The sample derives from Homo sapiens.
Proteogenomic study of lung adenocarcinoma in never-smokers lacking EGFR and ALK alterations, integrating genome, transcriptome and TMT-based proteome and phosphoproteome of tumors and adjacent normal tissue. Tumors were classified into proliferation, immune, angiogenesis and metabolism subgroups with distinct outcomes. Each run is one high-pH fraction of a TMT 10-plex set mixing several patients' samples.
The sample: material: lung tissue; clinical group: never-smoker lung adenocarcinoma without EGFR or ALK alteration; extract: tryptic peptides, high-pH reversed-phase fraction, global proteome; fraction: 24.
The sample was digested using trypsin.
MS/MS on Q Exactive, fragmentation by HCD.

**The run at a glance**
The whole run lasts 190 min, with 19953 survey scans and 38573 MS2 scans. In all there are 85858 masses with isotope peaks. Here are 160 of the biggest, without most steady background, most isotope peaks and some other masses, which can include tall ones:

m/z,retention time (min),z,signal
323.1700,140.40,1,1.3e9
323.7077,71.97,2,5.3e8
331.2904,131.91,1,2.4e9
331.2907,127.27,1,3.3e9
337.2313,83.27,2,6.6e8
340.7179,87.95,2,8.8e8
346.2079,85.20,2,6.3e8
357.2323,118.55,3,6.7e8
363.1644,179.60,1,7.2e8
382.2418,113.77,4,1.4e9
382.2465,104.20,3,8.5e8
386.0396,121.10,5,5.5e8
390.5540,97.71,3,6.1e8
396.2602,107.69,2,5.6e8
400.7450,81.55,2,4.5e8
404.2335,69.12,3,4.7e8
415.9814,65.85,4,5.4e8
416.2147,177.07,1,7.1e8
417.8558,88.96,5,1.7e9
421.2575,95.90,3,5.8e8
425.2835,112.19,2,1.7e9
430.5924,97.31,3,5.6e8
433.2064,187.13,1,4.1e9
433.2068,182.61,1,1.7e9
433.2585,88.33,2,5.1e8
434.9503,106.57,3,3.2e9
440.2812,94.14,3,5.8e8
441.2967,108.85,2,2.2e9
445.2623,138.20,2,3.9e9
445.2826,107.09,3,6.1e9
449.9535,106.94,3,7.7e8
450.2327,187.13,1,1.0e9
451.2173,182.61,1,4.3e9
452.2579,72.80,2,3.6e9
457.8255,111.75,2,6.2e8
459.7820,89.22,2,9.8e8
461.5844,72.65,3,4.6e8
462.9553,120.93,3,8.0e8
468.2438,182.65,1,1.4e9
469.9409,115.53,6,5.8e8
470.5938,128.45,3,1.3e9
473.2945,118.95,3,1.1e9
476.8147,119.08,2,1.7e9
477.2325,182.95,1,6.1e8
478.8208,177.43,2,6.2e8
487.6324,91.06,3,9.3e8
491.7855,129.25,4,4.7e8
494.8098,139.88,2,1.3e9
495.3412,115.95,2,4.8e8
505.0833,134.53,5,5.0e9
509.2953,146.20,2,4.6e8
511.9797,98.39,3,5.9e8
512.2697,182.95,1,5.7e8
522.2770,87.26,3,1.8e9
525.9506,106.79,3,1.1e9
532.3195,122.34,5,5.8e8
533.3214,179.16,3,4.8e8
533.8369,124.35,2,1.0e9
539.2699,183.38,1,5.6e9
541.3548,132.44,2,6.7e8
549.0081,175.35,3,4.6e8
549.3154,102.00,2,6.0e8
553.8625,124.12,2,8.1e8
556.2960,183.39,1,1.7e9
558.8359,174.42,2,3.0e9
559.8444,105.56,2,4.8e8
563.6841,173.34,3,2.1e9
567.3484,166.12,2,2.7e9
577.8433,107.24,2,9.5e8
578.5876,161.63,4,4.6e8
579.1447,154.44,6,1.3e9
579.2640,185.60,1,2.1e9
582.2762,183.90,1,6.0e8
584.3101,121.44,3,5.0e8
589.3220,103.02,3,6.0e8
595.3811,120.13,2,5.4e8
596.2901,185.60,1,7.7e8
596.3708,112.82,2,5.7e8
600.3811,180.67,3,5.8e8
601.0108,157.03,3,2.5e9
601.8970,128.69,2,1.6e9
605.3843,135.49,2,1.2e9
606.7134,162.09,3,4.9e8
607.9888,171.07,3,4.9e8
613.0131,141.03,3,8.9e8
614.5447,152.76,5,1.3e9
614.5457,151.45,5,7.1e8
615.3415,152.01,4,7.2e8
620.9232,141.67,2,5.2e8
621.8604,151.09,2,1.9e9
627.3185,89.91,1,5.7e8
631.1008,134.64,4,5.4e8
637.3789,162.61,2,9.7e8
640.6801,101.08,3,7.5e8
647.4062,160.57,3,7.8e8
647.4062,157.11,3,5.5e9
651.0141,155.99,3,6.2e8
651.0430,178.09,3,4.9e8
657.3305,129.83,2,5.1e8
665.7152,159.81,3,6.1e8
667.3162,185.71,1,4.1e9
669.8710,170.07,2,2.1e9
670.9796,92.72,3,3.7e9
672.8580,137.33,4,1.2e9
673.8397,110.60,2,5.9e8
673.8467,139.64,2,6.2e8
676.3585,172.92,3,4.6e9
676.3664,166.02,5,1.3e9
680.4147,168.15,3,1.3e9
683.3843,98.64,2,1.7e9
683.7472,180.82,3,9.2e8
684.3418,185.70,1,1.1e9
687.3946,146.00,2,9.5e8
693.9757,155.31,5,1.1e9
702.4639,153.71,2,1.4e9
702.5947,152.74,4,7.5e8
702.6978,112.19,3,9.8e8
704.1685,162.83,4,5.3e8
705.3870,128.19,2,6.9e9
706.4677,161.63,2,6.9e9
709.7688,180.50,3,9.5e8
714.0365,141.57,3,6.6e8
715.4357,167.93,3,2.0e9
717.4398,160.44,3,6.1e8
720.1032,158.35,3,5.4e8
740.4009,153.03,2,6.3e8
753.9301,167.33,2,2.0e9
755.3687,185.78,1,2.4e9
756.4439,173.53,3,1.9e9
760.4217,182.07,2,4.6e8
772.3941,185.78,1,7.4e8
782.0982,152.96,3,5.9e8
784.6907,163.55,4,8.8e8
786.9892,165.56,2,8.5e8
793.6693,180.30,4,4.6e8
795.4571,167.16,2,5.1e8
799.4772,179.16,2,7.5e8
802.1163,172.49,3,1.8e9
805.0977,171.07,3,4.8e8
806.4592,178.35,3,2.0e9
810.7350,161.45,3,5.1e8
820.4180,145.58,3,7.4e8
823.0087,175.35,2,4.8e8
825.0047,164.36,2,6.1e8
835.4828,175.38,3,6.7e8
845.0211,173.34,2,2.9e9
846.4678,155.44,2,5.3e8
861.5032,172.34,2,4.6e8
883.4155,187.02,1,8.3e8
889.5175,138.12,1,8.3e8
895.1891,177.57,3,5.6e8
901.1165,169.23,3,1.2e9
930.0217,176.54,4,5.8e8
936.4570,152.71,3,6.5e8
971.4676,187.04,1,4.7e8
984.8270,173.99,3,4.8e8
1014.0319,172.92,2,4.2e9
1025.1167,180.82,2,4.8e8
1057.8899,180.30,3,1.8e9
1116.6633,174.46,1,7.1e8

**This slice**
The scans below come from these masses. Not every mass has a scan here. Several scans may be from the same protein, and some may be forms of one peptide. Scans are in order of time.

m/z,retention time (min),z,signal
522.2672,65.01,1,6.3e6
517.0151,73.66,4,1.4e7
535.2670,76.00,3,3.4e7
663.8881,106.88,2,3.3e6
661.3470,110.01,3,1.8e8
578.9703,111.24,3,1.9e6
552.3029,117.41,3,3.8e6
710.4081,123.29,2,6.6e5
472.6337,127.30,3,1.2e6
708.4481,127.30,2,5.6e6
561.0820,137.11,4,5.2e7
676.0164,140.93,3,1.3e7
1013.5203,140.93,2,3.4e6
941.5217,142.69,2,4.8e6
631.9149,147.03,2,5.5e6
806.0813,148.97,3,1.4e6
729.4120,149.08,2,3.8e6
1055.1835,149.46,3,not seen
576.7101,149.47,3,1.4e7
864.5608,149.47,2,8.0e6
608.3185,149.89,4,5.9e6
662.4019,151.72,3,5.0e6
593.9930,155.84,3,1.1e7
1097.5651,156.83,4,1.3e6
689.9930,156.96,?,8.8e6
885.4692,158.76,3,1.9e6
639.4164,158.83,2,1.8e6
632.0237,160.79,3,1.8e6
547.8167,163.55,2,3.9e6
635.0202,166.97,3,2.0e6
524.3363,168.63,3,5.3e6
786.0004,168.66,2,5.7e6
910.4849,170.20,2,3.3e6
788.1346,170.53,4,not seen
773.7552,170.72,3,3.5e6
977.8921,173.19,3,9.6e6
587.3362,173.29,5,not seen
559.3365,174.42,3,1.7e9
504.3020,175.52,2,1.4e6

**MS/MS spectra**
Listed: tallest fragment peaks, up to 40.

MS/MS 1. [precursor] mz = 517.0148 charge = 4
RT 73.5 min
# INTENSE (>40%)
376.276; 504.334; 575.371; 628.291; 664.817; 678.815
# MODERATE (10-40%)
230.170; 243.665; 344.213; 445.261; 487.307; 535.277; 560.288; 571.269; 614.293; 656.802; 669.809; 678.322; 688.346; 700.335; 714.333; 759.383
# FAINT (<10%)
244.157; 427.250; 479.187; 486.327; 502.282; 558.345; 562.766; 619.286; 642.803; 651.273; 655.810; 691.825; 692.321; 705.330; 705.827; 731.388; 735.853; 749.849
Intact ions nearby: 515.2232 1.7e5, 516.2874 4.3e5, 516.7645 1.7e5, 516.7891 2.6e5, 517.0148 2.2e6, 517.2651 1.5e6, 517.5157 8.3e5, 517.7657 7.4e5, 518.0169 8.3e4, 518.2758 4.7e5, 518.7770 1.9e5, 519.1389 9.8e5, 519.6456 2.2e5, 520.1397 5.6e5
Annotated peaks:
376.276 y1 +K[TMT6plex]
504.334 y2 +Q
575.371 y3 +A
344.213 b1 +[TMT6plex]-N
445.261 b2 +T
560.288 b3 +D
688.346 b4 +Q
759.383 b5 +A
486.327 y2-H2O
487.307 y2-NH3
244.157 y2-NH3++
558.345 y3-NH3
427.250 b2-H2O
731.388 a5
230.170 whole tag
Assignment: [TMT6plex]-NTDQATMPDNTAAQK[TMT6plex] selected as M+1
How sure: 80%
Alternatives: [TMT6plex]-NTDQATMPDN[Deamidated]TAAQK[TMT6plex] (20%)
Either deamidation, or the instrument picked a heavier isotope.
Source protein: Myosin-14 (MYH14, Q7Z406)

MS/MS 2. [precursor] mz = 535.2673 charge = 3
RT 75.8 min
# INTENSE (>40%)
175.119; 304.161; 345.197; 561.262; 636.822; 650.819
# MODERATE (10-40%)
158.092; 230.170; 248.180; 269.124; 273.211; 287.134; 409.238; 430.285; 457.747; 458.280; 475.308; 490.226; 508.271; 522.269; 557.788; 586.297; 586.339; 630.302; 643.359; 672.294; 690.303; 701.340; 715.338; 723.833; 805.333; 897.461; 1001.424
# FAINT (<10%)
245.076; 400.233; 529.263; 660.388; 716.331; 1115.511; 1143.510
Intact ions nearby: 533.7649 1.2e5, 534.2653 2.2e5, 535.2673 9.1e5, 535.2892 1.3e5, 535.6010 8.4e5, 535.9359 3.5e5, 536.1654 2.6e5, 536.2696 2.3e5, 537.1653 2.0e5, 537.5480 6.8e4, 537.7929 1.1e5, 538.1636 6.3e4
Annotated peaks:
175.119 y1 +R
304.161 y2 +E
490.226 y4 +GE
561.262 y5 +A
690.303 y6 +E
805.333 y7 +D
630.302 y11++
345.197 b1 +[TMT6plex]-D
458.280 b2 +L
586.339 b3 +Q
643.359 b4 +G
400.233 b5++ +R
457.747 b6++ +D
522.269 b7++ +E
557.788 b8++ +A
586.297 b9++ +G
650.819 b10++ +E
715.338 b11++ +E
158.092 y1-NH3
287.134 y2-NH3
672.294 y6-H2O
1001.424 y9-NH3
897.461 b6-NH3
430.285 a2
529.263 precursor-H2O+++
245.076 int(DE)
230.170 whole tag
Assignment: [TMT6plex]-DLQGRDEAGEER
How sure: 99%
Source protein: Myosin-14 (MYH14, Q7Z406)

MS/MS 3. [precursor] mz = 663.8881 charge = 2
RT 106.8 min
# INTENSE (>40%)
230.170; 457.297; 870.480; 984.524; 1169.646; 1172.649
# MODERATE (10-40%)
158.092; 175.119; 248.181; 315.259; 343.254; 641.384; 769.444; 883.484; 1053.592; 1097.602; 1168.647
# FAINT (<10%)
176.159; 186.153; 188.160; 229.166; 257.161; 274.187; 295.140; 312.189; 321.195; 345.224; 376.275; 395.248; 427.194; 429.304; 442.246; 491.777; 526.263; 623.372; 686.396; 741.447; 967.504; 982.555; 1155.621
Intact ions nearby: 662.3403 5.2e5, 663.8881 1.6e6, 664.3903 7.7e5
Annotated peaks:
175.119 y1 +R
274.187 y2 +V
345.224 y3 +A
686.396 y6 +QNV
870.480 y8 +PS
984.524 y9 +N
343.254 b1 +[TMT6plex]-L
457.297 b2 +N
641.384 b4 +PS
769.444 b5 +Q
883.484 b6 +N
982.555 b7 +V
1053.592 b8 +A
158.092 y1-NH3
257.161 y2-NH3
967.504 y9-NH3
623.372 b4-H2O
315.259 a1
429.304 a2
741.447 a5
427.194 int(NPSQ)
526.263 int(PSQNV)
230.170 whole tag
Assignment: [TMT6plex]-LNPSQNVAVR
How sure: 99%
Source protein: 3'-5' exoribonuclease HELZ2 (HELZ2, Q9BYK8)

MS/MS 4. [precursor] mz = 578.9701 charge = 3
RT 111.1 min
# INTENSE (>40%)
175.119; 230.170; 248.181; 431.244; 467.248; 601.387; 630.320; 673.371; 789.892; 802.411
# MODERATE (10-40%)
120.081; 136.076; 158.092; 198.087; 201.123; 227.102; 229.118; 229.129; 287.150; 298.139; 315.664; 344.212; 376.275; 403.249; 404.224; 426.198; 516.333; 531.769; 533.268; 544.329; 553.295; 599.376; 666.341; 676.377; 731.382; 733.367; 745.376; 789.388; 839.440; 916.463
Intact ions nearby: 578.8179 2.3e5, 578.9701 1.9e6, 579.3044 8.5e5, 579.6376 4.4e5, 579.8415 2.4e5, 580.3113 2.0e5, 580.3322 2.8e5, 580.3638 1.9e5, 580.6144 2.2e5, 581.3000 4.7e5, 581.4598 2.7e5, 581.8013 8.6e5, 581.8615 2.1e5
Annotated peaks:
175.119 y1 +R
404.224 y4 +ASA
533.268 y5 +E
630.320 y6 +P
315.664 y6++
467.248 y8++ +FR
531.769 y9++ +E
344.212 b1 +[TMT6plex]-N
431.244 b2 +S
544.329 b3 +L
673.371 b4 +E
802.411 b5 +E
553.295 b7++ +FR
666.341 b9++ +PE
745.376 b11++ +AS
158.092 y1-NH3
229.129 y2-NH3
916.463 y8-NH3
403.249 a2
516.333 a3
201.123 int(SL)
227.102 int(PE)
298.139 int(PEA)
120.081 F immonium
230.170 whole tag
Assignment: [TMT6plex]-NSLEEFRPEASAR
How sure: 99%
Source protein: Transmembrane and coiled-coil domain protein 3 (TMCC3, Q9ULS5)

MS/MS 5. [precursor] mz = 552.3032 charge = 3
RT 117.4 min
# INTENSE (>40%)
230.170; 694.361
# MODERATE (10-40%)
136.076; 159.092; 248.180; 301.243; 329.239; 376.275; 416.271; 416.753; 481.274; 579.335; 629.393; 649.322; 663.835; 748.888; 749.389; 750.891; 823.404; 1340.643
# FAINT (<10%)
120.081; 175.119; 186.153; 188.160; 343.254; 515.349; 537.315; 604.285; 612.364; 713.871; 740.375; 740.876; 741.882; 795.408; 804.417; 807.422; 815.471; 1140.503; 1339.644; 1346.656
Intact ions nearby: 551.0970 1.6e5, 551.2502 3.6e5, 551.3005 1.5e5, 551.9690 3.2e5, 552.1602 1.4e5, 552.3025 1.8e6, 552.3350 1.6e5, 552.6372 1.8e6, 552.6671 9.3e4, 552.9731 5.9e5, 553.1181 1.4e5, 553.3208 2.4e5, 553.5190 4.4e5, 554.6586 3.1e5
Annotated peaks:
376.275 y1 +K[TMT6plex]
416.753 y4++ +WNR
481.274 y5++ +E
663.835 y8++ +SYD
329.239 b1 +[TMT6plex]-V
416.271 b2 +S
579.335 b3 +Y
694.361 b4 +D
823.404 b5 +E
515.349 y2-NH3
629.393 y3-NH3
815.471 y4-NH3
301.243 a1
795.408 a5
136.076 Y immonium
159.092 W immonium
230.170 whole tag
Assignment: [TMT6plex]-VSYDEWNRK[TMT6plex]
How sure: 99%
Source protein: Glycogen debranching enzyme (AGL, P35573)

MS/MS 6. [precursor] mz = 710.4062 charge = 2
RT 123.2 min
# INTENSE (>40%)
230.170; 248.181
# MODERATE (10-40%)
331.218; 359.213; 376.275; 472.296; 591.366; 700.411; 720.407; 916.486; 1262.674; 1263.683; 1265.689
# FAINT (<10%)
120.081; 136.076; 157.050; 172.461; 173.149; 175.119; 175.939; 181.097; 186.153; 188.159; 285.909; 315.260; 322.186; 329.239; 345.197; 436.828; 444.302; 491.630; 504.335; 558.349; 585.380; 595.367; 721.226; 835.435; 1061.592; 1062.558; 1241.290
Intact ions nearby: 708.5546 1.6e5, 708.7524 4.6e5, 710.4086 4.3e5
Annotated peaks:
376.275 y1 +K[TMT6plex]
504.335 y2 +Q
591.366 y3 +S
720.407 y4 +E
835.435 y5 +D
359.213 b1 +[TMT6plex]-E
472.296 b2 +L
585.380 b3 +L
700.411 b4 +D
916.486 b6 +ES
331.218 a1
444.302 a2
230.170 whole tag
Assignment: [TMT6plex]-ELLDESQK[TMT6plex]
How sure: 99%
Source protein: 3'-5' exoribonuclease HELZ2 (HELZ2, Q9BYK8)

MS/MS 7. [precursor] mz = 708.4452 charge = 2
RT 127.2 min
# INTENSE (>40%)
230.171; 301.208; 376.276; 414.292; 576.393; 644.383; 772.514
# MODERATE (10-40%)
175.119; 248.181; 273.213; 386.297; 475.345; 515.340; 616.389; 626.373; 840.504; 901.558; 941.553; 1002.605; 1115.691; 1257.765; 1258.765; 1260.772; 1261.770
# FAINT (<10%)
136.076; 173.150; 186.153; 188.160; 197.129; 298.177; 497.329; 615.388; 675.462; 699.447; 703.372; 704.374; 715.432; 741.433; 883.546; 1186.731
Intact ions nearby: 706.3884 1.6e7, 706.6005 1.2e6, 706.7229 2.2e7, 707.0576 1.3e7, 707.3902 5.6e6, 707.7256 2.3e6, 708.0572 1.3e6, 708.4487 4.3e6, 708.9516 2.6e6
Annotated peaks:
376.276 y1 +K[TMT6plex]
475.345 y2 +V
576.393 y3 +T
675.462 y4 +V
772.514 y5 +P
901.558 y6 +E
1002.605 y7 +T
1115.691 y8 +I
301.208 b1 +[TMT6plex]-A
414.292 b2 +I
515.340 b3 +T
644.383 b4 +E
741.433 b5 +P
840.504 b6 +V
941.553 b7 +T
883.546 y6-H2O
497.329 b3-H2O
626.373 b4-H2O
273.213 a1
386.297 a2
616.389 a4
699.447 precursor-H2O++
197.129 int(PV)
298.177 int(PVT)
230.171 whole tag
Assignment: [TMT6plex]-AITEPVTVK[TMT6plex]
How sure: 99%
Source protein: Isoform 2 of Proto-oncogene c-Rel (REL, Q04864-2) (or a close relative)

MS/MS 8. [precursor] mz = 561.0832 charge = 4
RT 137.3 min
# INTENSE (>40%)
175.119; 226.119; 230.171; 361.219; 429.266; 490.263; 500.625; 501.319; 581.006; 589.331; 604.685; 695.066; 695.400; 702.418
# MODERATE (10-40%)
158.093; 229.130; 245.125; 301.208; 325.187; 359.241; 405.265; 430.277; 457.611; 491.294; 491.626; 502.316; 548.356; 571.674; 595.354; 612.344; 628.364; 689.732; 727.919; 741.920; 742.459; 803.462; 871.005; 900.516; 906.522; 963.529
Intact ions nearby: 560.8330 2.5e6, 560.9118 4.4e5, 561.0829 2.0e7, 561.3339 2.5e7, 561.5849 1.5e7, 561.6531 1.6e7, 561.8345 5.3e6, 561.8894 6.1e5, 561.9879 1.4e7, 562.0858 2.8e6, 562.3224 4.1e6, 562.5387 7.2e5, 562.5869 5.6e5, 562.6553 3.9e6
Annotated peaks:
175.119 y1 +R
359.241 y3 +LA
430.277 y4 +A
501.319 y5 +A
742.459 y7 +LQ
301.208 b1 +[TMT6plex]-A
429.266 b2 +Q
457.611 b8+++
500.625 b9+++ +E
871.005 b11++ +LQ
581.006 b11+++
906.522 b12++ +A
604.685 b12+++
628.364 b13+++ +A
689.732 b15+++ +LA
158.093 y1-NH3
229.130 y2-NH3
612.344 y6-NH3
548.356 b6-NH3++
741.920 b9-NH3++
230.171 whole tag
Assignment: [TMT6plex]-AQLGRK[TMT6plex]EEELQAALAR
How sure: 99%
Source protein: Myosin-14 (MYH14, Q7Z406)

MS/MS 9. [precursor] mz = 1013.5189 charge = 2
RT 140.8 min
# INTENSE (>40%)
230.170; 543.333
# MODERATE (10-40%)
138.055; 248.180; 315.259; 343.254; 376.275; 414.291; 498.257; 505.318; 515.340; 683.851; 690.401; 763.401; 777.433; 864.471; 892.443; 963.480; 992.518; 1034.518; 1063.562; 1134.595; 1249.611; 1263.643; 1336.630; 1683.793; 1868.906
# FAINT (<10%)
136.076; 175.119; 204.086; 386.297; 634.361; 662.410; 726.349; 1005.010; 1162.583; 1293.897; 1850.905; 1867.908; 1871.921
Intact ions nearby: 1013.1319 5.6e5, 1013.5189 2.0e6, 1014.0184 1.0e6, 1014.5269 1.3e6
Annotated peaks:
376.275 y1 +K[TMT6plex]
505.318 y2 +E
634.361 y3 +E
763.401 y4 +E
892.443 y5 +E
963.480 y6 +A
1034.518 y7 +A
1162.583 y8 +Q
1249.611 y9 +S
1336.630 y10 +S
1683.793 y13 +AEF
343.254 b1 +[TMT6plex]-L
414.291 b2 +A
543.333 b3 +E
690.401 b4 +F
777.433 b5 +S
864.471 b6 +S
992.518 b7 +Q
1063.562 b8 +A
1134.595 b9 +A
1263.643 b10 +E
315.259 a1
386.297 a2
515.340 a3
662.410 a4
1005.010 precursor-NH3++
230.170 whole tag
Assignment: [TMT6plex]-LAEFSSQAAEEEEK[TMT6plex]
How sure: 99%
Source protein: Myosin-14 (MYH14, Q7Z406)

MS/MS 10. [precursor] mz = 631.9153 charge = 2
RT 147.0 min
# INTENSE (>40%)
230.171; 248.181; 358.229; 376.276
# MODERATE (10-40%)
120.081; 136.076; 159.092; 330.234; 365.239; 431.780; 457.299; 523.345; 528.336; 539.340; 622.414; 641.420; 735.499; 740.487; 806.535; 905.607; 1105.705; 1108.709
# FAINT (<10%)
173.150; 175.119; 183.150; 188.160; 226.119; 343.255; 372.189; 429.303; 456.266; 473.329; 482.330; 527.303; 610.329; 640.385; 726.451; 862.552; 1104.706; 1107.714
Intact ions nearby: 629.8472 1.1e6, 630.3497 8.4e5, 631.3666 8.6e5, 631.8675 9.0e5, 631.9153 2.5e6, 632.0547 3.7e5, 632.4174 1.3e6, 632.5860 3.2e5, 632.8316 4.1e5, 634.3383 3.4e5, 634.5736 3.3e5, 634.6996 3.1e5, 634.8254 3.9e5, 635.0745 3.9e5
Annotated peaks:
376.276 y1 +K[TMT6plex]
523.345 y2 +F
622.414 y3 +V
735.499 y4 +I
806.535 y5 +A
905.607 y6 +V
358.229 b1 +[TMT6plex]-Q
457.299 b2 +V
528.336 b3 +A
641.420 b4 +I
740.487 b5 +V
330.234 a1
429.303 a2
120.081 F immonium
230.171 whole tag
Assignment: [TMT6plex]-QVAIVFK[TMT6plex]
How sure: 99%
Source protein: Isoform 2 of Proto-oncogene c-Rel (REL, Q04864-2) (or a close relative)

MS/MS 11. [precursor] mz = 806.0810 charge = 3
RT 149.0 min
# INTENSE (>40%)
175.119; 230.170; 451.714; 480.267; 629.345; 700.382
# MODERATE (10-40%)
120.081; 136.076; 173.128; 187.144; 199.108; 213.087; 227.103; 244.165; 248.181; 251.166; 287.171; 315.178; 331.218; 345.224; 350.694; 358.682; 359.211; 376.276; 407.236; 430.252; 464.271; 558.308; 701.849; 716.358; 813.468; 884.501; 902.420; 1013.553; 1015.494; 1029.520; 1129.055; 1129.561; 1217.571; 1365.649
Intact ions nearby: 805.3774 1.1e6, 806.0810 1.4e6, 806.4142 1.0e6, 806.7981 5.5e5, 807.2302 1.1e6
Annotated peaks:
175.119 y1 +R
345.224 y3 +VA
251.166 y4++ +R
480.267 y8++
701.849 y12++
359.211 b1 +[TMT6plex]-E
430.252 b2 +A
558.308 b3 +Q
629.345 b4 +A
700.382 b5 +A
813.468 b6 +L
884.501 b7 +A
1013.553 b8 +E
350.694 y6-NH3++
331.218 a1
230.170 whole tag
Assignment: [TMT6plex]-EAQAALAEAQEDLESERVAR selected as M+1
How sure: 99%
Source protein: Myosin-14 (MYH14, Q7Z406)

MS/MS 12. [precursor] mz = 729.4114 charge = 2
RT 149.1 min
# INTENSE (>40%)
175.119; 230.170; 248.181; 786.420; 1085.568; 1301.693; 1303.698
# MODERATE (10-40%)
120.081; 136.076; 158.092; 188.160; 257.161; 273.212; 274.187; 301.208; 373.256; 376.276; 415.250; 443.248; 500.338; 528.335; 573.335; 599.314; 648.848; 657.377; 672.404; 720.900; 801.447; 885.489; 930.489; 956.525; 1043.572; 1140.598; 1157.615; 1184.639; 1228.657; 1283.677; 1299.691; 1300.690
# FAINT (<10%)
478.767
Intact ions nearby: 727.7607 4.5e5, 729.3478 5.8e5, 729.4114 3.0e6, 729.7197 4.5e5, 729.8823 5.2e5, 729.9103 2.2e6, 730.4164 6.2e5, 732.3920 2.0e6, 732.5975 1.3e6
Annotated peaks:
175.119 y1 +R
274.187 y2 +V
373.256 y3 +V
573.335 y5 +AE
672.404 y6 +V
801.447 y7 +E
930.489 y8 +E
1043.572 y9 +L
1157.615 y10 +N
301.208 b1 +[TMT6plex]-A
415.250 b2 +N
528.335 b3 +L
657.377 b4 +E
786.420 b5 +E
885.489 b6 +V
956.525 b7 +A
1085.568 b8 +E
1184.639 b9 +V
158.092 y1-NH3
257.161 y2-NH3
1140.598 y10-NH3
273.212 a1
500.338 a3
720.900 precursor-NH3++
230.170 whole tag
Assignment: [TMT6plex]-ANLEEVAEVVR
How sure: 99%
Source protein: 3'-5' exoribonuclease HELZ2 (HELZ2, Q9BYK8)

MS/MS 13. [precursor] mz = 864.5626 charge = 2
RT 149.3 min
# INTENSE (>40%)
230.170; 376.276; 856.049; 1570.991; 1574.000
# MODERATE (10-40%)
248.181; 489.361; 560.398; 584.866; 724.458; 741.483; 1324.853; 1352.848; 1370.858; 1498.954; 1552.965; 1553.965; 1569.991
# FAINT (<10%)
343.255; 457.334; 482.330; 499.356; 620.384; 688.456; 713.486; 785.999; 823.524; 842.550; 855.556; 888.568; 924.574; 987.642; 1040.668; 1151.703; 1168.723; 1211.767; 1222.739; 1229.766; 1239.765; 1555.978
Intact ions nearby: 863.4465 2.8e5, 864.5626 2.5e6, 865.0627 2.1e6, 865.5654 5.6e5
Annotated peaks:
376.276 y1 +K[TMT6plex]
489.361 y2 +L
560.398 y3 +A
688.456 y4 +Q
888.568 y6 +TV
987.642 y7 +V
1229.766 y9 +LE
343.255 b1 +[TMT6plex]-L
499.356 b2 +R
741.483 b4 +LE
1040.668 b7 +VTV
1168.723 b8 +Q
584.866 b8++
1239.765 b9 +A
620.384 b9++
1352.848 b10 +L
1211.767 y9-H2O
482.330 b2-NH3
724.458 b4-NH3
823.524 b5-NH3
924.574 b6-NH3
1151.703 b8-NH3
1222.739 b9-NH3
713.486 a4
1324.853 a10
855.556 precursor-H2O++
856.049 precursor-NH3++
230.170 whole tag
Assignment: [TMT6plex]-LRLEVTVQALK[TMT6plex]
How sure: 99%
Source protein: Myosin-14 (MYH14, Q7Z406)

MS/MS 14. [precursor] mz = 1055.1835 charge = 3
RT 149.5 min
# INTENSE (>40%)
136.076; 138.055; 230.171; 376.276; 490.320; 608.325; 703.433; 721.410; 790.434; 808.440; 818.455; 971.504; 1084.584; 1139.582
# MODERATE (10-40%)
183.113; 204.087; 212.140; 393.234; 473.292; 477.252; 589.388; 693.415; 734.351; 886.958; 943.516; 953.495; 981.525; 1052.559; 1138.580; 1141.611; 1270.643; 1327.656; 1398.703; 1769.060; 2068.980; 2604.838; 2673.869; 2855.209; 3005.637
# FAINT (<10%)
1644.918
Annotated peaks:
376.276 y1 +K[TMT6plex]
490.320 y2 +N
589.388 y3 +V
703.433 y4 +N
818.455 y5 +D
981.525 y6 +Y
1052.559 y7 +A
1139.582 y8 +S
393.234 b1 +[TMT6plex]-Y
608.325 b3 +TN
721.410 b4 +L
808.440 b5 +S
971.504 b6 +Y
1084.584 b7 +I
1141.611 b8 +G
1270.643 b9 +E
1398.703 b11 +GA
473.292 y2-NH3
790.434 b5-H2O
953.495 b6-H2O
693.415 a4
943.516 a6
136.076 Y immonium
230.171 whole tag
Assignment: [TMT6plex]-YTNLSYIGEGAYGM[Oxidation]VC[Carbamidomethyl]SAYDNVNK[TMT6plex]
How sure: 90%
Source protein: Mitogen-activated protein kinase 1 (MAPK1, P28482)

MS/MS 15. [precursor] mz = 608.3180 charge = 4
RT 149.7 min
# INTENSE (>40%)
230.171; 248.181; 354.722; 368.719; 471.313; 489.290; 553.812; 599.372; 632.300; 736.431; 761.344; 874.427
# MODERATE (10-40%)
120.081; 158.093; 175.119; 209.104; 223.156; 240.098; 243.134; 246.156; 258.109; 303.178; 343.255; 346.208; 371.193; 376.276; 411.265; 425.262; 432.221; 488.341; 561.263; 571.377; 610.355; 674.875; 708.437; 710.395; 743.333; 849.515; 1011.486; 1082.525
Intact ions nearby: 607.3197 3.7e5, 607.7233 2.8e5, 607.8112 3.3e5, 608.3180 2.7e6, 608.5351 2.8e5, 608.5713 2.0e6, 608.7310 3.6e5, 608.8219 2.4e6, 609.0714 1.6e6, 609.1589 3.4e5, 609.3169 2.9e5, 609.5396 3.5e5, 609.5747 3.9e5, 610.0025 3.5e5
Annotated peaks:
175.119 y1 +R
246.156 y2 +A
303.178 y3 +G
432.221 y4 +E
561.263 y5 +E
632.300 y6 +A
761.344 y7 +E
874.427 y8 +L
1011.486 y9 +H
1082.525 y10 +A
343.255 b1 +[TMT6plex]-L
471.313 b2 +Q
599.372 b3 +Q
736.431 b4 +H
368.719 b4++
849.515 b5 +I
425.262 b5++
489.290 b6++ +Q
553.812 b7++ +E
610.355 b8++ +L
674.875 b9++ +E
710.395 b10++ +A
158.093 y1-NH3
743.333 y7-H2O
571.377 a3
708.437 a4
209.104 int(AH)
240.098 int(QE-H2O)
243.134 int(EL)
258.109 int(QE)
371.193 int(IQE)
230.171 whole tag
Assignment: [TMT6plex]-LQQHIQELEAHLEAEEGAR
How sure: 99%
Source protein: Myosin-14 (MYH14, Q7Z406)

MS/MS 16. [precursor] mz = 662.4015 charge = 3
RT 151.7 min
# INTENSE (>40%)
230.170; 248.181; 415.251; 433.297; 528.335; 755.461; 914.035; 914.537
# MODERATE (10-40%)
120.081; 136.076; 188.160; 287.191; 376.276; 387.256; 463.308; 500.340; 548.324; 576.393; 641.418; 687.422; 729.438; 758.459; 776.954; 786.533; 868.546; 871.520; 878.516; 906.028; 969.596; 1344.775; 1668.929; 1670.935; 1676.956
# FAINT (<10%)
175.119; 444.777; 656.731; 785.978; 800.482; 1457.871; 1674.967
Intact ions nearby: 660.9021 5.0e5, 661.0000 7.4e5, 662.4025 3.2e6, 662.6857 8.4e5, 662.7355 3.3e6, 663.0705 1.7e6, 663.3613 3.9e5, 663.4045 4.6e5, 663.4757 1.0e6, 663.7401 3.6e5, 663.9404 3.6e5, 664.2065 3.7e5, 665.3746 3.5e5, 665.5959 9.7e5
Annotated peaks:
376.276 y1 +K[TMT6plex]
433.297 y2 +G
548.324 y3 +D
444.777 y6++ +ALR
1344.775 y10
1457.871 y11 +L
729.438 y11++
785.978 y12++ +I
287.191 b1 +[TMT6plex]-G
415.251 b2 +Q
528.335 b3 +I
641.418 b4 +L
755.461 b5 +N
868.546 b6 +L
969.596 b7 +T
776.954 b12++
800.482 y5-NH3
871.520 y6-NH3
387.256 a2
500.340 a3
656.731 precursor-NH3+++
230.170 whole tag
Assignment: [TMT6plex]-GQILNLTQALRDGK[TMT6plex]
How sure: 99%
Source protein: Phosphatidylinositol 4-kinase type 2-beta (PI4K2B, Q8TCG2)

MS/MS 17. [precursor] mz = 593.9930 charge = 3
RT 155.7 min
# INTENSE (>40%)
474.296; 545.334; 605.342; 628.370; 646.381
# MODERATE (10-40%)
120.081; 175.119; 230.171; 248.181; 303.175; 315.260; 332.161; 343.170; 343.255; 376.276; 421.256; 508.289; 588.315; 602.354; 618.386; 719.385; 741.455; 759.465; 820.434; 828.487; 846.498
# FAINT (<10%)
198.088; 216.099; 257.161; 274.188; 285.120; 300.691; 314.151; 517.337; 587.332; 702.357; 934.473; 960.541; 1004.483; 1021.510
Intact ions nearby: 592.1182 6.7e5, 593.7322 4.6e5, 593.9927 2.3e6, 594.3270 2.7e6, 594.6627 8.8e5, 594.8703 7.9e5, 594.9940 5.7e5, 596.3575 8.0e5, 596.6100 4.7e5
Annotated peaks:
175.119 y1 +R
274.188 y2 +V
421.256 y3 +F
508.289 y4 +S
605.342 y5 +P
303.175 y5++
719.385 y6 +N
820.434 y7 +T
934.473 y8 +N
1021.510 y9 +S
343.255 b1 +[TMT6plex]-L
474.296 b2 +M
545.334 b3 +A
646.381 b4 +T
759.465 b5 +L
846.498 b6 +S
960.541 b7 +N
257.161 y2-NH3
587.332 y5-H2O
702.357 y6-NH3
1004.483 y9-NH3
628.370 b4-H2O
741.455 b5-H2O
828.487 b6-H2O
315.260 a1
517.337 a3
618.386 a4
588.315 precursor-NH3+++
198.088 int(NT-H2O)
216.099 int(NT)
314.151 int(PSF-H2O)
332.161 int(PSF)
120.081 F immonium
230.171 whole tag
Assignment: [TMT6plex]-LMATLSNTNPSFVR
How sure: 99%
Source protein: Myosin-14 (MYH14, Q7Z406)

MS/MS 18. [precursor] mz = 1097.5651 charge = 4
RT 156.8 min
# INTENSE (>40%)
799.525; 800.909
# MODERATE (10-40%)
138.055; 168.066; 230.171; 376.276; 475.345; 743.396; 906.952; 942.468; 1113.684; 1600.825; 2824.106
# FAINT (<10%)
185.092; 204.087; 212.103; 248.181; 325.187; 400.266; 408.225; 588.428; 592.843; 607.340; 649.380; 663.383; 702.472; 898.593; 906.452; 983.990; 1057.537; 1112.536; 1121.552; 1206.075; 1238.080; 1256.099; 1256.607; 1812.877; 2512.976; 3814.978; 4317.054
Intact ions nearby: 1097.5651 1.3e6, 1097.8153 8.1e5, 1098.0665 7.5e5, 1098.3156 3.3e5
Annotated peaks:
376.276 y1 +K[TMT6plex]
475.345 y2 +V
588.428 y3 +I
702.472 y4 +N
799.525 y5 +P
400.266 y5++
898.593 y6 +V
1113.684 y8 +SQ
663.383 b9++
743.396 b10++ +C[Carbamidomethyl]
1600.825 b11 +D
800.909 b11++
906.952 b13++ +PD
942.468 b14++ +A
212.103 int(PN)
325.187 int(PVQ)
230.171 whole tag
Assignment: [TMT6plex]-QTRPVQSWLC[Carbamidomethyl]DPDAM[Oxidation]EQGETPLTM[Oxidation]LQSQVPNIVK[TMT6plex]
How sure: 90%
Source protein: Cullin-associated NEDD8-dissociated protein 1 (CAND1, Q86VP6)

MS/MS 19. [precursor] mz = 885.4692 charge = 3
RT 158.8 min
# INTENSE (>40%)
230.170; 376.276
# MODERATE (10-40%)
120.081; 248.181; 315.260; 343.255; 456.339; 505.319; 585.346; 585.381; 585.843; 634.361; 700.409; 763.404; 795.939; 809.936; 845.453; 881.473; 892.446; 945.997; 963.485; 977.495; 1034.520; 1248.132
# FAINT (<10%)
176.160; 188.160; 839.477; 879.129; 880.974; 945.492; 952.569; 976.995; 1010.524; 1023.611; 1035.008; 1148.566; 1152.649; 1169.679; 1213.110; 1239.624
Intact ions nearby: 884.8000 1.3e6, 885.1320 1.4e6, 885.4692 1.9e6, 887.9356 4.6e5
Annotated peaks:
376.276 y1 +K[TMT6plex]
505.319 y2 +E
634.361 y3 +E
763.404 y4 +E
892.446 y5 +E
963.485 y6 +A
1034.520 y7 +A
976.995 y15++
343.255 b1 +[TMT6plex]-L
456.339 b2 +L
585.381 b3 +E
700.409 b4 +D
1169.679 b8
585.346 b8++
809.936 b12++
845.453 b13++ +A
880.974 b14++ +A
945.492 b15++ +E
839.477 b5-NH3
952.569 b6-NH3
1023.611 b7-NH3
1152.649 b8-NH3
315.260 a1
879.129 precursor-NH3+++
120.081 F immonium
230.170 whole tag
585.843 b8++ 13C
881.473 b14++ 13C
945.997 b15++ 13C
977.495 y15++ 13C
Assignment: [TMT6plex]-LLEDRLAEFSSQAAEEEEK[TMT6plex] selected as M+2
How sure: 99%
Source protein: Myosin-14 (MYH14, Q7Z406)

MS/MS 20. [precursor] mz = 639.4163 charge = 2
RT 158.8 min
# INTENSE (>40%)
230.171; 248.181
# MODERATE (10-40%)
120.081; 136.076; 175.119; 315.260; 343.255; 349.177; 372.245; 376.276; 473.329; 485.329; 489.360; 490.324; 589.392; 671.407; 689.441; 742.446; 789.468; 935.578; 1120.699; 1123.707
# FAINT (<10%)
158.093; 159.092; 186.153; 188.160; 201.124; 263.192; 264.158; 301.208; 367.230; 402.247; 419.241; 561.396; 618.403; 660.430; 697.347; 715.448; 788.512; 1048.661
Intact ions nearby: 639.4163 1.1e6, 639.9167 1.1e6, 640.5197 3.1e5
Annotated peaks:
376.276 y1 +K[TMT6plex]
489.360 y2 +L
618.403 y3 +E
689.441 y4 +A
788.512 y5 +V
935.578 y6 +F
343.255 b1 +[TMT6plex]-I
490.324 b2 +F
589.392 b3 +V
660.430 b4 +A
789.468 b5 +E
315.260 a1
561.396 a3
120.081 F immonium
230.171 whole tag
Assignment: [TMT6plex]-IFVAELK[TMT6plex]
How sure: 99%
Source protein: 3'-5' exoribonuclease HELZ2 (HELZ2, Q9BYK8)

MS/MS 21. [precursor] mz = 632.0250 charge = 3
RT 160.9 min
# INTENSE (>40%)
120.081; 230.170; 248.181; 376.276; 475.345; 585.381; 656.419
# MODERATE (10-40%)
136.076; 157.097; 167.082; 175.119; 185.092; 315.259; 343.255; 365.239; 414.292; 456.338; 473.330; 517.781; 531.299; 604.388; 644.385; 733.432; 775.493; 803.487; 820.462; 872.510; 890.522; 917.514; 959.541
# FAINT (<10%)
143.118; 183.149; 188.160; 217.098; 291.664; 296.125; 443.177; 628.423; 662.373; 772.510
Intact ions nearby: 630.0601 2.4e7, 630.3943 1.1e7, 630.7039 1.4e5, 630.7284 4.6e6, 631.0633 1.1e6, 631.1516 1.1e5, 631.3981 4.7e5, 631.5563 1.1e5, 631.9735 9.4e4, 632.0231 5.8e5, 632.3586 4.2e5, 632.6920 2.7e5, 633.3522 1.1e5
Annotated peaks:
376.276 y1 +K[TMT6plex]
475.345 y2 +V
604.388 y3 +E
733.432 y4 +E
820.462 y5 +S
917.514 y6 +P
343.255 b1 +[TMT6plex]-I
456.338 b2 +L
585.381 b3 +E
656.419 b4 +A
803.487 b5 +F
890.522 b6 +S
872.510 b6-H2O
959.541 b7-H2O
315.259 a1
628.423 a4
775.493 a5
157.097 int(SP-CO)
167.082 int(SP-H2O)
185.092 int(SP)
443.177 int(PSEE)
120.081 F immonium
230.170 whole tag
Assignment: [TMT6plex]-ILEAFSSPSEEVK[TMT6plex]
How sure: 99%
Source protein: Cullin-associated NEDD8-dissociated protein 1 (CAND1, Q86VP6)

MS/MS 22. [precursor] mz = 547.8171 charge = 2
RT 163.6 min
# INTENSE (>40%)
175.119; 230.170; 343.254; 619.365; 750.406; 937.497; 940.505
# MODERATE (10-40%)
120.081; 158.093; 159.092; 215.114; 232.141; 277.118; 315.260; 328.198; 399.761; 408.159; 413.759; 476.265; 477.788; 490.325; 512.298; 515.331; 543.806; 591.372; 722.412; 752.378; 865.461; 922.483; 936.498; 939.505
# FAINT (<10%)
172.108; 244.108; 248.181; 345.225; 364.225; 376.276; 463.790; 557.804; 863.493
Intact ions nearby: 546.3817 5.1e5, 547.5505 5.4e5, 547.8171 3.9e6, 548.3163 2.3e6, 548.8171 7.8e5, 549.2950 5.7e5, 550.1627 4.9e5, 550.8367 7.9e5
Annotated peaks:
175.119 y1 +R
232.141 y2 +G
345.225 y3 +L
476.265 y4 +M
752.378 y6 +FE
343.254 b1 +[TMT6plex]-L
490.325 b2 +F
619.365 b3 +E
750.406 b4 +M
863.493 b5 +L
158.093 y1-NH3
215.114 y2-NH3
328.198 y3-NH3
315.260 a1
591.372 a3
722.412 a4
277.118 int(FE)
408.159 int(FEM)
120.081 F immonium
230.170 whole tag
Assignment: [TMT6plex]-LFEMLGR
How sure: 99%
Source protein: Actin nucleation-promoting factor WAS (WAS, P42768)

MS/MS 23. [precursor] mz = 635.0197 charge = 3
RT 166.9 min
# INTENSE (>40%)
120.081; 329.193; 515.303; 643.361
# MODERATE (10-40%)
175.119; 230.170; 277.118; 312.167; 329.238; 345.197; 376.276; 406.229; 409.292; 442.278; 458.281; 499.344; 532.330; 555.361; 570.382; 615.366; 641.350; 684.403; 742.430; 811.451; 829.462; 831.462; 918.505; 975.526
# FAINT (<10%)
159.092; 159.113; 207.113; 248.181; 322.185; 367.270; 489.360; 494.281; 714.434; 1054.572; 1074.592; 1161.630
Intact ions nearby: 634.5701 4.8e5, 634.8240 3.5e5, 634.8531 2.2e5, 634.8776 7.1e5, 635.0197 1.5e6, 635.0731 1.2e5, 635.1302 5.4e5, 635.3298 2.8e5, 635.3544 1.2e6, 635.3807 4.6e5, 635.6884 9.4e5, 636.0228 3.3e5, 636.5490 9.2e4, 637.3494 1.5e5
Annotated peaks:
175.119 y1 +R
329.193 y3 +PG
442.278 y4 +L
555.361 y5 +I
684.403 y6 +E
918.505 y8 +SF
975.526 y9 +G
1074.592 y10 +V
1161.630 y11 +S
345.197 b1 +[TMT6plex]-D
458.281 b2 +L
515.303 b3 +G
643.361 b4 +Q
742.430 b5 +V
829.462 b6 +S
312.167 y3-NH3
811.451 b6-H2O
1054.572 b9-H2O
615.366 a4
714.434 a5
277.118 int(FE)
120.081 F immonium
230.170 whole tag
Assignment: [TMT6plex]-DLGQVSVGSFEILPGR
How sure: 99%
Source protein: 3'-5' exoribonuclease HELZ2 (HELZ2, Q9BYK8)

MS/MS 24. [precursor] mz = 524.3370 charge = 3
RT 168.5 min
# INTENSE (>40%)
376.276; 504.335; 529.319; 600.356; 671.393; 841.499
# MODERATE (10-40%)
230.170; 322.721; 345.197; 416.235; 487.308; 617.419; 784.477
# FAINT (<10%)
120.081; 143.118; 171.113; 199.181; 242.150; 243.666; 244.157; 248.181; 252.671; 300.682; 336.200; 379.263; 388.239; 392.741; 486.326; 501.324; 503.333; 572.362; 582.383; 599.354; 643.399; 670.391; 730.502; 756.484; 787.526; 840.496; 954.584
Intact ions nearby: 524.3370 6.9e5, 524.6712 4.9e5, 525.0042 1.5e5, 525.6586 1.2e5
Annotated peaks:
376.276 y1 +K[TMT6plex]
504.335 y2 +Q
252.671 y2++
617.419 y3 +L
730.502 y4 +L
787.526 y5 +G
486.326 y7++ +AL
345.197 b1 +[TMT6plex]-D
416.235 b2 +A
529.319 b3 +I
600.356 b4 +A
671.393 b5 +A
784.477 b6 +L
841.499 b7 +G
954.584 b8 +L
487.308 y2-NH3
244.157 y2-NH3++
388.239 a2
501.324 a3
572.362 a4
643.399 a5
756.484 a6
143.118 int(LG-CO)
171.113 int(LG)
242.150 int(LQ)
230.170 whole tag
Assignment: [TMT6plex]-DAIAALGLLQK[TMT6plex]
How sure: 99%
Source protein: CCR4-NOT transcription complex subunit 1 (CNOT1, A5YKK6)

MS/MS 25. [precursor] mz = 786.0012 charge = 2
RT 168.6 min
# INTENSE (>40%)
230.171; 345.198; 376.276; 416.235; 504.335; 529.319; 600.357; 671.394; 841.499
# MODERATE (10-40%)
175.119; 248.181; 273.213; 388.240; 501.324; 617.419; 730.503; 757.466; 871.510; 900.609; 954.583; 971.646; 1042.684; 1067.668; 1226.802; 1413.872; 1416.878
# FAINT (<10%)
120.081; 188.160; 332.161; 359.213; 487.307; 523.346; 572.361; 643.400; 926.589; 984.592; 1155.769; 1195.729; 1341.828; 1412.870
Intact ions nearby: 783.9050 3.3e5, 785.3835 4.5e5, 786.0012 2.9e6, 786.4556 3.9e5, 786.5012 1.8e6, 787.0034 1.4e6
Same neutral mass as scan 24, at another charge and at about the same time. The peaks in common include that scan's b4, b5, b7, b8, y1, y2, y3 and y4.
Annotated peaks:
376.276 y1 +K[TMT6plex]
504.335 y2 +Q
617.419 y3 +L
730.503 y4 +L
900.609 y6 +LG
971.646 y7 +A
1042.684 y8 +A
1155.769 y9 +I
1226.802 y10 +A
345.198 b1 +[TMT6plex]-D
416.235 b2 +A
529.319 b3 +I
600.357 b4 +A
671.394 b5 +A
841.499 b7 +LG
954.583 b8 +L
1067.668 b9 +L
1195.729 b10 +Q
487.307 y2-NH3
388.240 a2
501.324 a3
572.361 a4
643.400 a5
926.589 a8
230.171 whole tag
Assignment: [TMT6plex]-DAIAALGLLQK[TMT6plex]
How sure: 99%
Source protein: CCR4-NOT transcription complex subunit 1 (CNOT1, A5YKK6)

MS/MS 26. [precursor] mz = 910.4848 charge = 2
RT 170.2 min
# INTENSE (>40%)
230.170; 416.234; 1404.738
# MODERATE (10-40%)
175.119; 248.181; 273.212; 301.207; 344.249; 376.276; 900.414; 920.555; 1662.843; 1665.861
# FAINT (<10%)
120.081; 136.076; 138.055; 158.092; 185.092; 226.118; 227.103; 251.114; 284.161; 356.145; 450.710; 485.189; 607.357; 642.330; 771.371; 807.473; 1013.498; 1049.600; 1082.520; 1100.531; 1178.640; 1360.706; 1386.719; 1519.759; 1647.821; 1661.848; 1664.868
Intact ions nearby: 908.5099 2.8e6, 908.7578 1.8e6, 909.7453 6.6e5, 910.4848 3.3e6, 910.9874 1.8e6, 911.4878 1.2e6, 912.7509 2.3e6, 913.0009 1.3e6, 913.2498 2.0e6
Annotated peaks:
175.119 y1 +R
607.357 y5
807.473 y7 +SL
920.555 y8 +L
1049.600 y9 +E
1178.640 y10 +E
1404.738 y12 +PE
1519.759 y13 +D
301.207 b1 +[TMT6plex]-A
416.234 b2 +D
642.330 b4 +PE
771.371 b5 +E
900.414 b6 +E
1013.498 b7 +L
1100.531 b8 +S
158.092 y1-NH3
1386.719 y12-H2O
1082.520 b8-H2O
273.212 a1
227.103 int(PE)
356.145 int(PEE)
485.189 int(PEEE)
120.081 F immonium
230.170 whole tag
Assignment: [TMT6plex]-ADPEEELSLTFALR
How sure: 99%
Source protein: Tripeptidyl-peptidase 1 (TPP1, O14773)

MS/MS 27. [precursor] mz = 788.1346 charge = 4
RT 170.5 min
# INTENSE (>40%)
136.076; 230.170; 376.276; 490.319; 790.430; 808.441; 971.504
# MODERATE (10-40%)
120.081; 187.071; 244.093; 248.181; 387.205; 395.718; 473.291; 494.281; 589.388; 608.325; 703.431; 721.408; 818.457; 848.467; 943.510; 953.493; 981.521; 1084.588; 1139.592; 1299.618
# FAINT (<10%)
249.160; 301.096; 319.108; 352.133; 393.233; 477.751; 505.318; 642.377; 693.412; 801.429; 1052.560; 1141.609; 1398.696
Annotated peaks:
376.276 y1 +K[TMT6plex]
490.319 y2 +N
589.388 y3 +V
703.431 y4 +N
818.457 y5 +D
981.521 y6 +Y
1052.560 y7 +A
1139.592 y8 +S
1299.618 y9 +C[Carbamidomethyl]
393.233 b1 +[TMT6plex]-Y
494.281 b2 +T
608.325 b3 +N
721.408 b4 +L
808.441 b5 +S
971.504 b6 +Y
1084.588 b7 +I
1141.609 b8 +G
473.291 y2-NH3
801.429 y5-NH3
790.430 b5-H2O
953.493 b6-H2O
693.412 a4
943.510 a6
187.071 int(GE)
244.093 int(GEG)
301.096 int(C[Carbamidomethyl]SA-H2O)
319.108 int(C[Carbamidomethyl]SA)
352.133 int(YGM)
136.076 Y immonium
230.170 whole tag
Assignment: [TMT6plex]-YTNLSYIGEGAYGMVC[Carbamidomethyl]SAYDNVNK[TMT6plex] selected as M+2
How sure: 99%
Source protein: Mitogen-activated protein kinase 1 (MAPK1, P28482)

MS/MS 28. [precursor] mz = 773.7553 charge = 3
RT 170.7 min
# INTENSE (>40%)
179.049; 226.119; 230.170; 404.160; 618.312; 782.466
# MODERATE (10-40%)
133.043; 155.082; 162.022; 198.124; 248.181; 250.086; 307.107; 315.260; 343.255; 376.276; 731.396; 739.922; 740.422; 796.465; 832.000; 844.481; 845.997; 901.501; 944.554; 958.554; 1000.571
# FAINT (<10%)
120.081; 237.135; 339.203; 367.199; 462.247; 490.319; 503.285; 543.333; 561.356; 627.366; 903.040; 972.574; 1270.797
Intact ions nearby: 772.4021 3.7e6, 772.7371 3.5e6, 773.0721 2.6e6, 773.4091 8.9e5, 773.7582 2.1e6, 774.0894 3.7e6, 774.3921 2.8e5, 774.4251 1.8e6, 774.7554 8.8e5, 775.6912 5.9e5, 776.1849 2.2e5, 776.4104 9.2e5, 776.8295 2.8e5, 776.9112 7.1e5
Annotated peaks:
179.049 y1 +C[Carbamidomethyl]
250.086 y2 +A
307.107 y3 +G
404.160 y4 +P
343.255 b1 +[TMT6plex]-L
503.285 b2 +C[Carbamidomethyl]
618.312 b3 +D
731.396 b4 +L
844.481 b5 +L
901.501 b6 +G
1000.571 b7 +V
627.366 b9++ +PR
739.922 b11++ +PQ
796.465 b12++ +L
845.997 b13++ +V
958.554 b15++ +PQ
315.260 a1
972.574 a7
155.082 int(PG)
198.124 int(PQ-CO)
226.119 int(PQ)
339.203 int(PQL)
133.043 C(cam) immonium
230.170 whole tag
740.422 b11++ 13C
Assignment: [TMT6plex]-LC[Carbamidomethyl]DLLGVPRPQLVPQPGAC[Carbamidomethyl]
How sure: 99%
Source protein: Tubulin-specific chaperone D (TBCD, Q9BTW9)

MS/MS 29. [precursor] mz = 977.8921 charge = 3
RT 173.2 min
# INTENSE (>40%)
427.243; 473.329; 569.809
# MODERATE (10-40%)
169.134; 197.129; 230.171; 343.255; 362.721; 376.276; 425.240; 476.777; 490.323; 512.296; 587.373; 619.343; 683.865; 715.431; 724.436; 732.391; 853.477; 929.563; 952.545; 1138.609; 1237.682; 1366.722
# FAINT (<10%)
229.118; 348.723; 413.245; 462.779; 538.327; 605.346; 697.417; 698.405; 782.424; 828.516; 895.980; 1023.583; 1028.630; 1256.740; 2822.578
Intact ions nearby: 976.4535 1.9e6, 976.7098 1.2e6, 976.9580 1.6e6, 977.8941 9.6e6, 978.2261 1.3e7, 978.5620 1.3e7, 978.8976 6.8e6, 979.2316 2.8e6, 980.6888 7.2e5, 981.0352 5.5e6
Annotated peaks:
376.276 y1 +K[TMT6plex]
473.329 y2 +P
715.431 y4 +QN
828.516 y5 +I
929.563 y6 +T
1028.630 y7 +V
1256.740 y9 +DL
343.255 b1 +[TMT6plex]-L
490.323 b2 +F
587.373 b3 +P
724.436 b4 +H
362.721 b4++
853.477 b5 +E
427.243 b5++
952.545 b6 +V
476.777 b6++
1023.583 b7 +A
512.296 b7++
1138.609 b8 +D
569.809 b8++
1237.682 b9 +V
619.343 b9++
1366.722 b10 +E
683.865 b10++
732.391 b11++ +P
895.980 b14++ +VLD
697.417 y4-H2O
698.405 y4-NH3
169.134 int(PV-CO)
197.129 int(PV)
229.118 int(EV)
425.240 int(VEPV)
538.327 int(PVLDL)
230.171 whole tag
Assignment: [TMT6plex]-LFPHEVADVEPVLDLVTIQNPK[TMT6plex]
How sure: 99%
Source protein: Tubulin-specific chaperone D (TBCD, Q9BTW9)

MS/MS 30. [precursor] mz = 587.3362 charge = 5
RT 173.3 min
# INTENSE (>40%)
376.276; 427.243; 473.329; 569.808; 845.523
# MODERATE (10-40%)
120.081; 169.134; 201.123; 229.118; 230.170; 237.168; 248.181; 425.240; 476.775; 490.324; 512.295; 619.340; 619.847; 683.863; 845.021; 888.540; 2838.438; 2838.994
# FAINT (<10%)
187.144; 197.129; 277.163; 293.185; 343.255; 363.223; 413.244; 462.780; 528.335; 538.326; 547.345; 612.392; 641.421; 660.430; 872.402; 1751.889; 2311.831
Annotated peaks:
376.276 y1 +K[TMT6plex]
473.329 y2 +P
237.168 y2++
343.255 b1 +[TMT6plex]-L
490.324 b2 +F
427.243 b5++ +PHE
476.775 b6++ +V
512.295 b7++ +A
569.808 b8++ +D
619.340 b9++ +V
683.863 b10++ +E
169.134 int(PV-CO)
197.129 int(PV)
201.123 int(VT)
229.118 int(EV)
425.240 int(VEPV)
538.326 int(PVLDL)
120.081 F immonium
230.170 whole tag
619.847 b9++ 13C
Assignment: [TMT6plex]-LFPHEVADVEPVLDLVTIQNPK[TMT6plex] selected as M+1
How sure: 45%
Alternatives: [TMT6plex]-LFPHEVADVEPVLDLVTIQN[Deamidated]PK[TMT6plex] (40%)
Either deamidation, or the instrument picked a heavier isotope.
Source protein: Tubulin-specific chaperone D (TBCD, Q9BTW9)

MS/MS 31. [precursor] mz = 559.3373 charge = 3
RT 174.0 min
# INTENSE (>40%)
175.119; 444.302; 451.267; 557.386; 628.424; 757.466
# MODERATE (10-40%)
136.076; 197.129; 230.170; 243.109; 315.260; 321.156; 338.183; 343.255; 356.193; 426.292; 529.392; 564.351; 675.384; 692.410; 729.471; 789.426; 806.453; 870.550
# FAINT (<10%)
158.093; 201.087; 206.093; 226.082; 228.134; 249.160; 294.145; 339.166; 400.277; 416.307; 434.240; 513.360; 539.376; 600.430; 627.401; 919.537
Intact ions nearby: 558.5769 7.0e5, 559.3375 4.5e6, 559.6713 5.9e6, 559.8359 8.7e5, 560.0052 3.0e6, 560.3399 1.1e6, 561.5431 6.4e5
Annotated peaks:
175.119 y1 +R
338.183 y2 +Y
451.267 y3 +L
564.351 y4 +I
692.410 y5 +Q
806.453 y6 +N
919.537 y7 +L
343.255 b1 +[TMT6plex]-L
444.302 b2 +T
557.386 b3 +L
628.424 b4 +A
757.466 b5 +E
870.550 b6 +L
158.093 y1-NH3
321.156 y2-NH3
434.240 y3-NH3
675.384 y5-NH3
789.426 y6-NH3
426.292 b2-H2O
539.376 b3-H2O
315.260 a1
416.307 a2
529.392 a3
600.430 a4
729.471 a5
201.087 int(AE)
228.134 int(LN)
243.109 int(NQ)
356.193 int(LNQ)
136.076 Y immonium
230.170 whole tag
Assignment: [TMT6plex]-LTLAELNQILYR
How sure: 99%
Source protein: Glycogen debranching enzyme (AGL, P35573)

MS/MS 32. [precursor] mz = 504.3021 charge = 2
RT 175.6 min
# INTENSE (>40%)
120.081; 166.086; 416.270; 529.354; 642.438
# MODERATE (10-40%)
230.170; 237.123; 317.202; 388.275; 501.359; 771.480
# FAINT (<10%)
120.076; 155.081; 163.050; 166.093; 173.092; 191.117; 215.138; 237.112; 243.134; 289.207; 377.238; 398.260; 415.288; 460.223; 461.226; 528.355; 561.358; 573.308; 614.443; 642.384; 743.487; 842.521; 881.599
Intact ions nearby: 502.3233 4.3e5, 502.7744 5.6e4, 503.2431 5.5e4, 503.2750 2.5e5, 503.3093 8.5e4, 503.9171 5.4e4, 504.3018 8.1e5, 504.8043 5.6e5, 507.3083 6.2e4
Annotated peaks:
166.086 y1 +F
237.123 y2 +A
317.202 b1 +[TMT6plex]-S
416.270 b2 +V
529.354 b3 +I
642.438 b4 +L
771.480 b5 +E
842.521 b6 +A
398.260 b2-H2O
289.207 a1
388.275 a2
501.359 a3
614.443 a4
743.487 a5
215.138 int(LE-CO)
243.134 int(LE)
120.081 F immonium
230.170 whole tag
Assignment: [TMT6plex]-SVILEAF
How sure: 98%
Source protein: Cullin-associated NEDD8-dissociated protein 1 (CAND1, Q86VP6)

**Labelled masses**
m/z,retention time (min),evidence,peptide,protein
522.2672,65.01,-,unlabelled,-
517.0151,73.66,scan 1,[TMT6plex]-NTDQATMPDNTAAQK[TMT6plex] selected as M+1 (uncertain),MYH14
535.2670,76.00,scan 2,[TMT6plex]-DLQGRDEAGEER,MYH14
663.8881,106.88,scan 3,[TMT6plex]-LNPSQNVAVR,HELZ2
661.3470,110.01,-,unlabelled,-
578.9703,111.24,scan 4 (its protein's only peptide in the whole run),[TMT6plex]-NSLEEFRPEASAR,TMCC3 (rests on one peptide)
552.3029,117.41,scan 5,[TMT6plex]-VSYDEWNRK[TMT6plex],AGL
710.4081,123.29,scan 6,[TMT6plex]-ELLDESQK[TMT6plex],HELZ2
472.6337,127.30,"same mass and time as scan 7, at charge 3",[TMT6plex]-AITEPVTVK[TMT6plex],REL (or a close relative)
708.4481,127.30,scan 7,[TMT6plex]-AITEPVTVK[TMT6plex],REL (or a close relative)
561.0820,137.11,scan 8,[TMT6plex]-AQLGRK[TMT6plex]EEELQAALAR,MYH14
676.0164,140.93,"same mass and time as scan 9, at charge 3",[TMT6plex]-LAEFSSQAAEEEEK[TMT6plex],MYH14
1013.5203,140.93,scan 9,[TMT6plex]-LAEFSSQAAEEEEK[TMT6plex],MYH14
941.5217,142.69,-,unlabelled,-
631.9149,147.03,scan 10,[TMT6plex]-QVAIVFK[TMT6plex],REL (or a close relative)
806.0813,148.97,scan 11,[TMT6plex]-EAQAALAEAQEDLESERVAR selected as M+1,MYH14
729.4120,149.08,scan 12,[TMT6plex]-ANLEEVAEVVR,HELZ2
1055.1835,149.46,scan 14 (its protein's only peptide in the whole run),[TMT6plex]-YTNLSYIGEGAYGM[Oxidation]VC[Carbamidomethyl]SAYDNVNK[TMT6plex],MAPK1 (rests on one peptide)
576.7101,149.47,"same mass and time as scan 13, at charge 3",[TMT6plex]-LRLEVTVQALK[TMT6plex],MYH14
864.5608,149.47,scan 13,[TMT6plex]-LRLEVTVQALK[TMT6plex],MYH14
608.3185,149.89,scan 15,[TMT6plex]-LQQHIQELEAHLEAEEGAR,MYH14
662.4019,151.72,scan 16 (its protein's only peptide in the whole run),[TMT6plex]-GQILNLTQALRDGK[TMT6plex],PI4K2B (rests on one peptide)
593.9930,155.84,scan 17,[TMT6plex]-LMATLSNTNPSFVR,MYH14
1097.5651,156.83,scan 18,[TMT6plex]-QTRPVQSWLC[Carbamidomethyl]DPDAM[Oxidation]EQGETPLTM[Oxidation]LQSQVPNIVK[TMT6plex],CAND1
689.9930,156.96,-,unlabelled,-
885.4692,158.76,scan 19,[TMT6plex]-LLEDRLAEFSSQAAEEEEK[TMT6plex] selected as M+2,MYH14
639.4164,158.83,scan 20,[TMT6plex]-IFVAELK[TMT6plex],HELZ2
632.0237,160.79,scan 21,[TMT6plex]-ILEAFSSPSEEVK[TMT6plex],CAND1
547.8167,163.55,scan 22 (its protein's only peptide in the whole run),[TMT6plex]-LFEMLGR,WAS (rests on one peptide)
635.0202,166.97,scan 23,[TMT6plex]-DLGQVSVGSFEILPGR,HELZ2
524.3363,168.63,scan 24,[TMT6plex]-DAIAALGLLQK[TMT6plex],CNOT1
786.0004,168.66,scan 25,[TMT6plex]-DAIAALGLLQK[TMT6plex],CNOT1
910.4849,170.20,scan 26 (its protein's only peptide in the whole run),[TMT6plex]-ADPEEELSLTFALR,TPP1 (rests on one peptide)
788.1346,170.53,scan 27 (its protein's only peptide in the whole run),[TMT6plex]-YTNLSYIGEGAYGMVC[Carbamidomethyl]SAYDNVNK[TMT6plex] selected as M+2,MAPK1 (rests on one peptide)
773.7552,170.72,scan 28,[TMT6plex]-LC[Carbamidomethyl]DLLGVPRPQLVPQPGAC[Carbamidomethyl],TBCD
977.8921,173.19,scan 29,[TMT6plex]-LFPHEVADVEPVLDLVTIQNPK[TMT6plex],TBCD
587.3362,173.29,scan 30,[TMT6plex]-LFPHEVADVEPVLDLVTIQNPK[TMT6plex] selected as M+1 (uncertain),TBCD
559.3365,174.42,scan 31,[TMT6plex]-LTLAELNQILYR,AGL
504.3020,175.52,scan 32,[TMT6plex]-SVILEAF,CAND1

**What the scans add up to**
- Scans 1, 2, 8, 9, 11, 13, 15, 17 and 19: 9 peptides of Myosin-14 (MYH14, Q7Z406). These scans cover residues 385-399, 681-694, 965-983, 1020-1038, 1100-1115, 1132-1151, 1580-1590 and 1596-1607 of its 1995 residues.
- Scans 3, 6, 12, 20 and 23: 5 peptides of 3'-5' exoribonuclease HELZ2 (HELZ2, Q9BYK8). These scans cover residues 1097-1112, 1324-1331, 1473-1479, 2400-2409 and 2739-2749 of its 2896 residues.
- Scans 5 and 31: 2 peptides of Glycogen debranching enzyme (AGL, P35573). These scans cover residues 899-910 and 1322-1330 of its 1532 residues.
- Scans 7 and 10: 2 peptides of Isoform 2 of Proto-oncogene c-Rel (REL, Q04864-2). These scans cover residues 239-245 and 252-260 of its 587 residues. Each could also come from a close relative.
- Scans 18, 21 and 32: 3 peptides of Cullin-associated NEDD8-dissociated protein 1 (CAND1, Q86VP6). These scans cover residues 404-437 and 859-873 of its 1230 residues.
- Scans 28, 29 and 30: 2 peptides of Tubulin-specific chaperone D (TBCD, Q9BTW9). These scans cover residues 121-142 and 1174-1192 of its 1192 residues.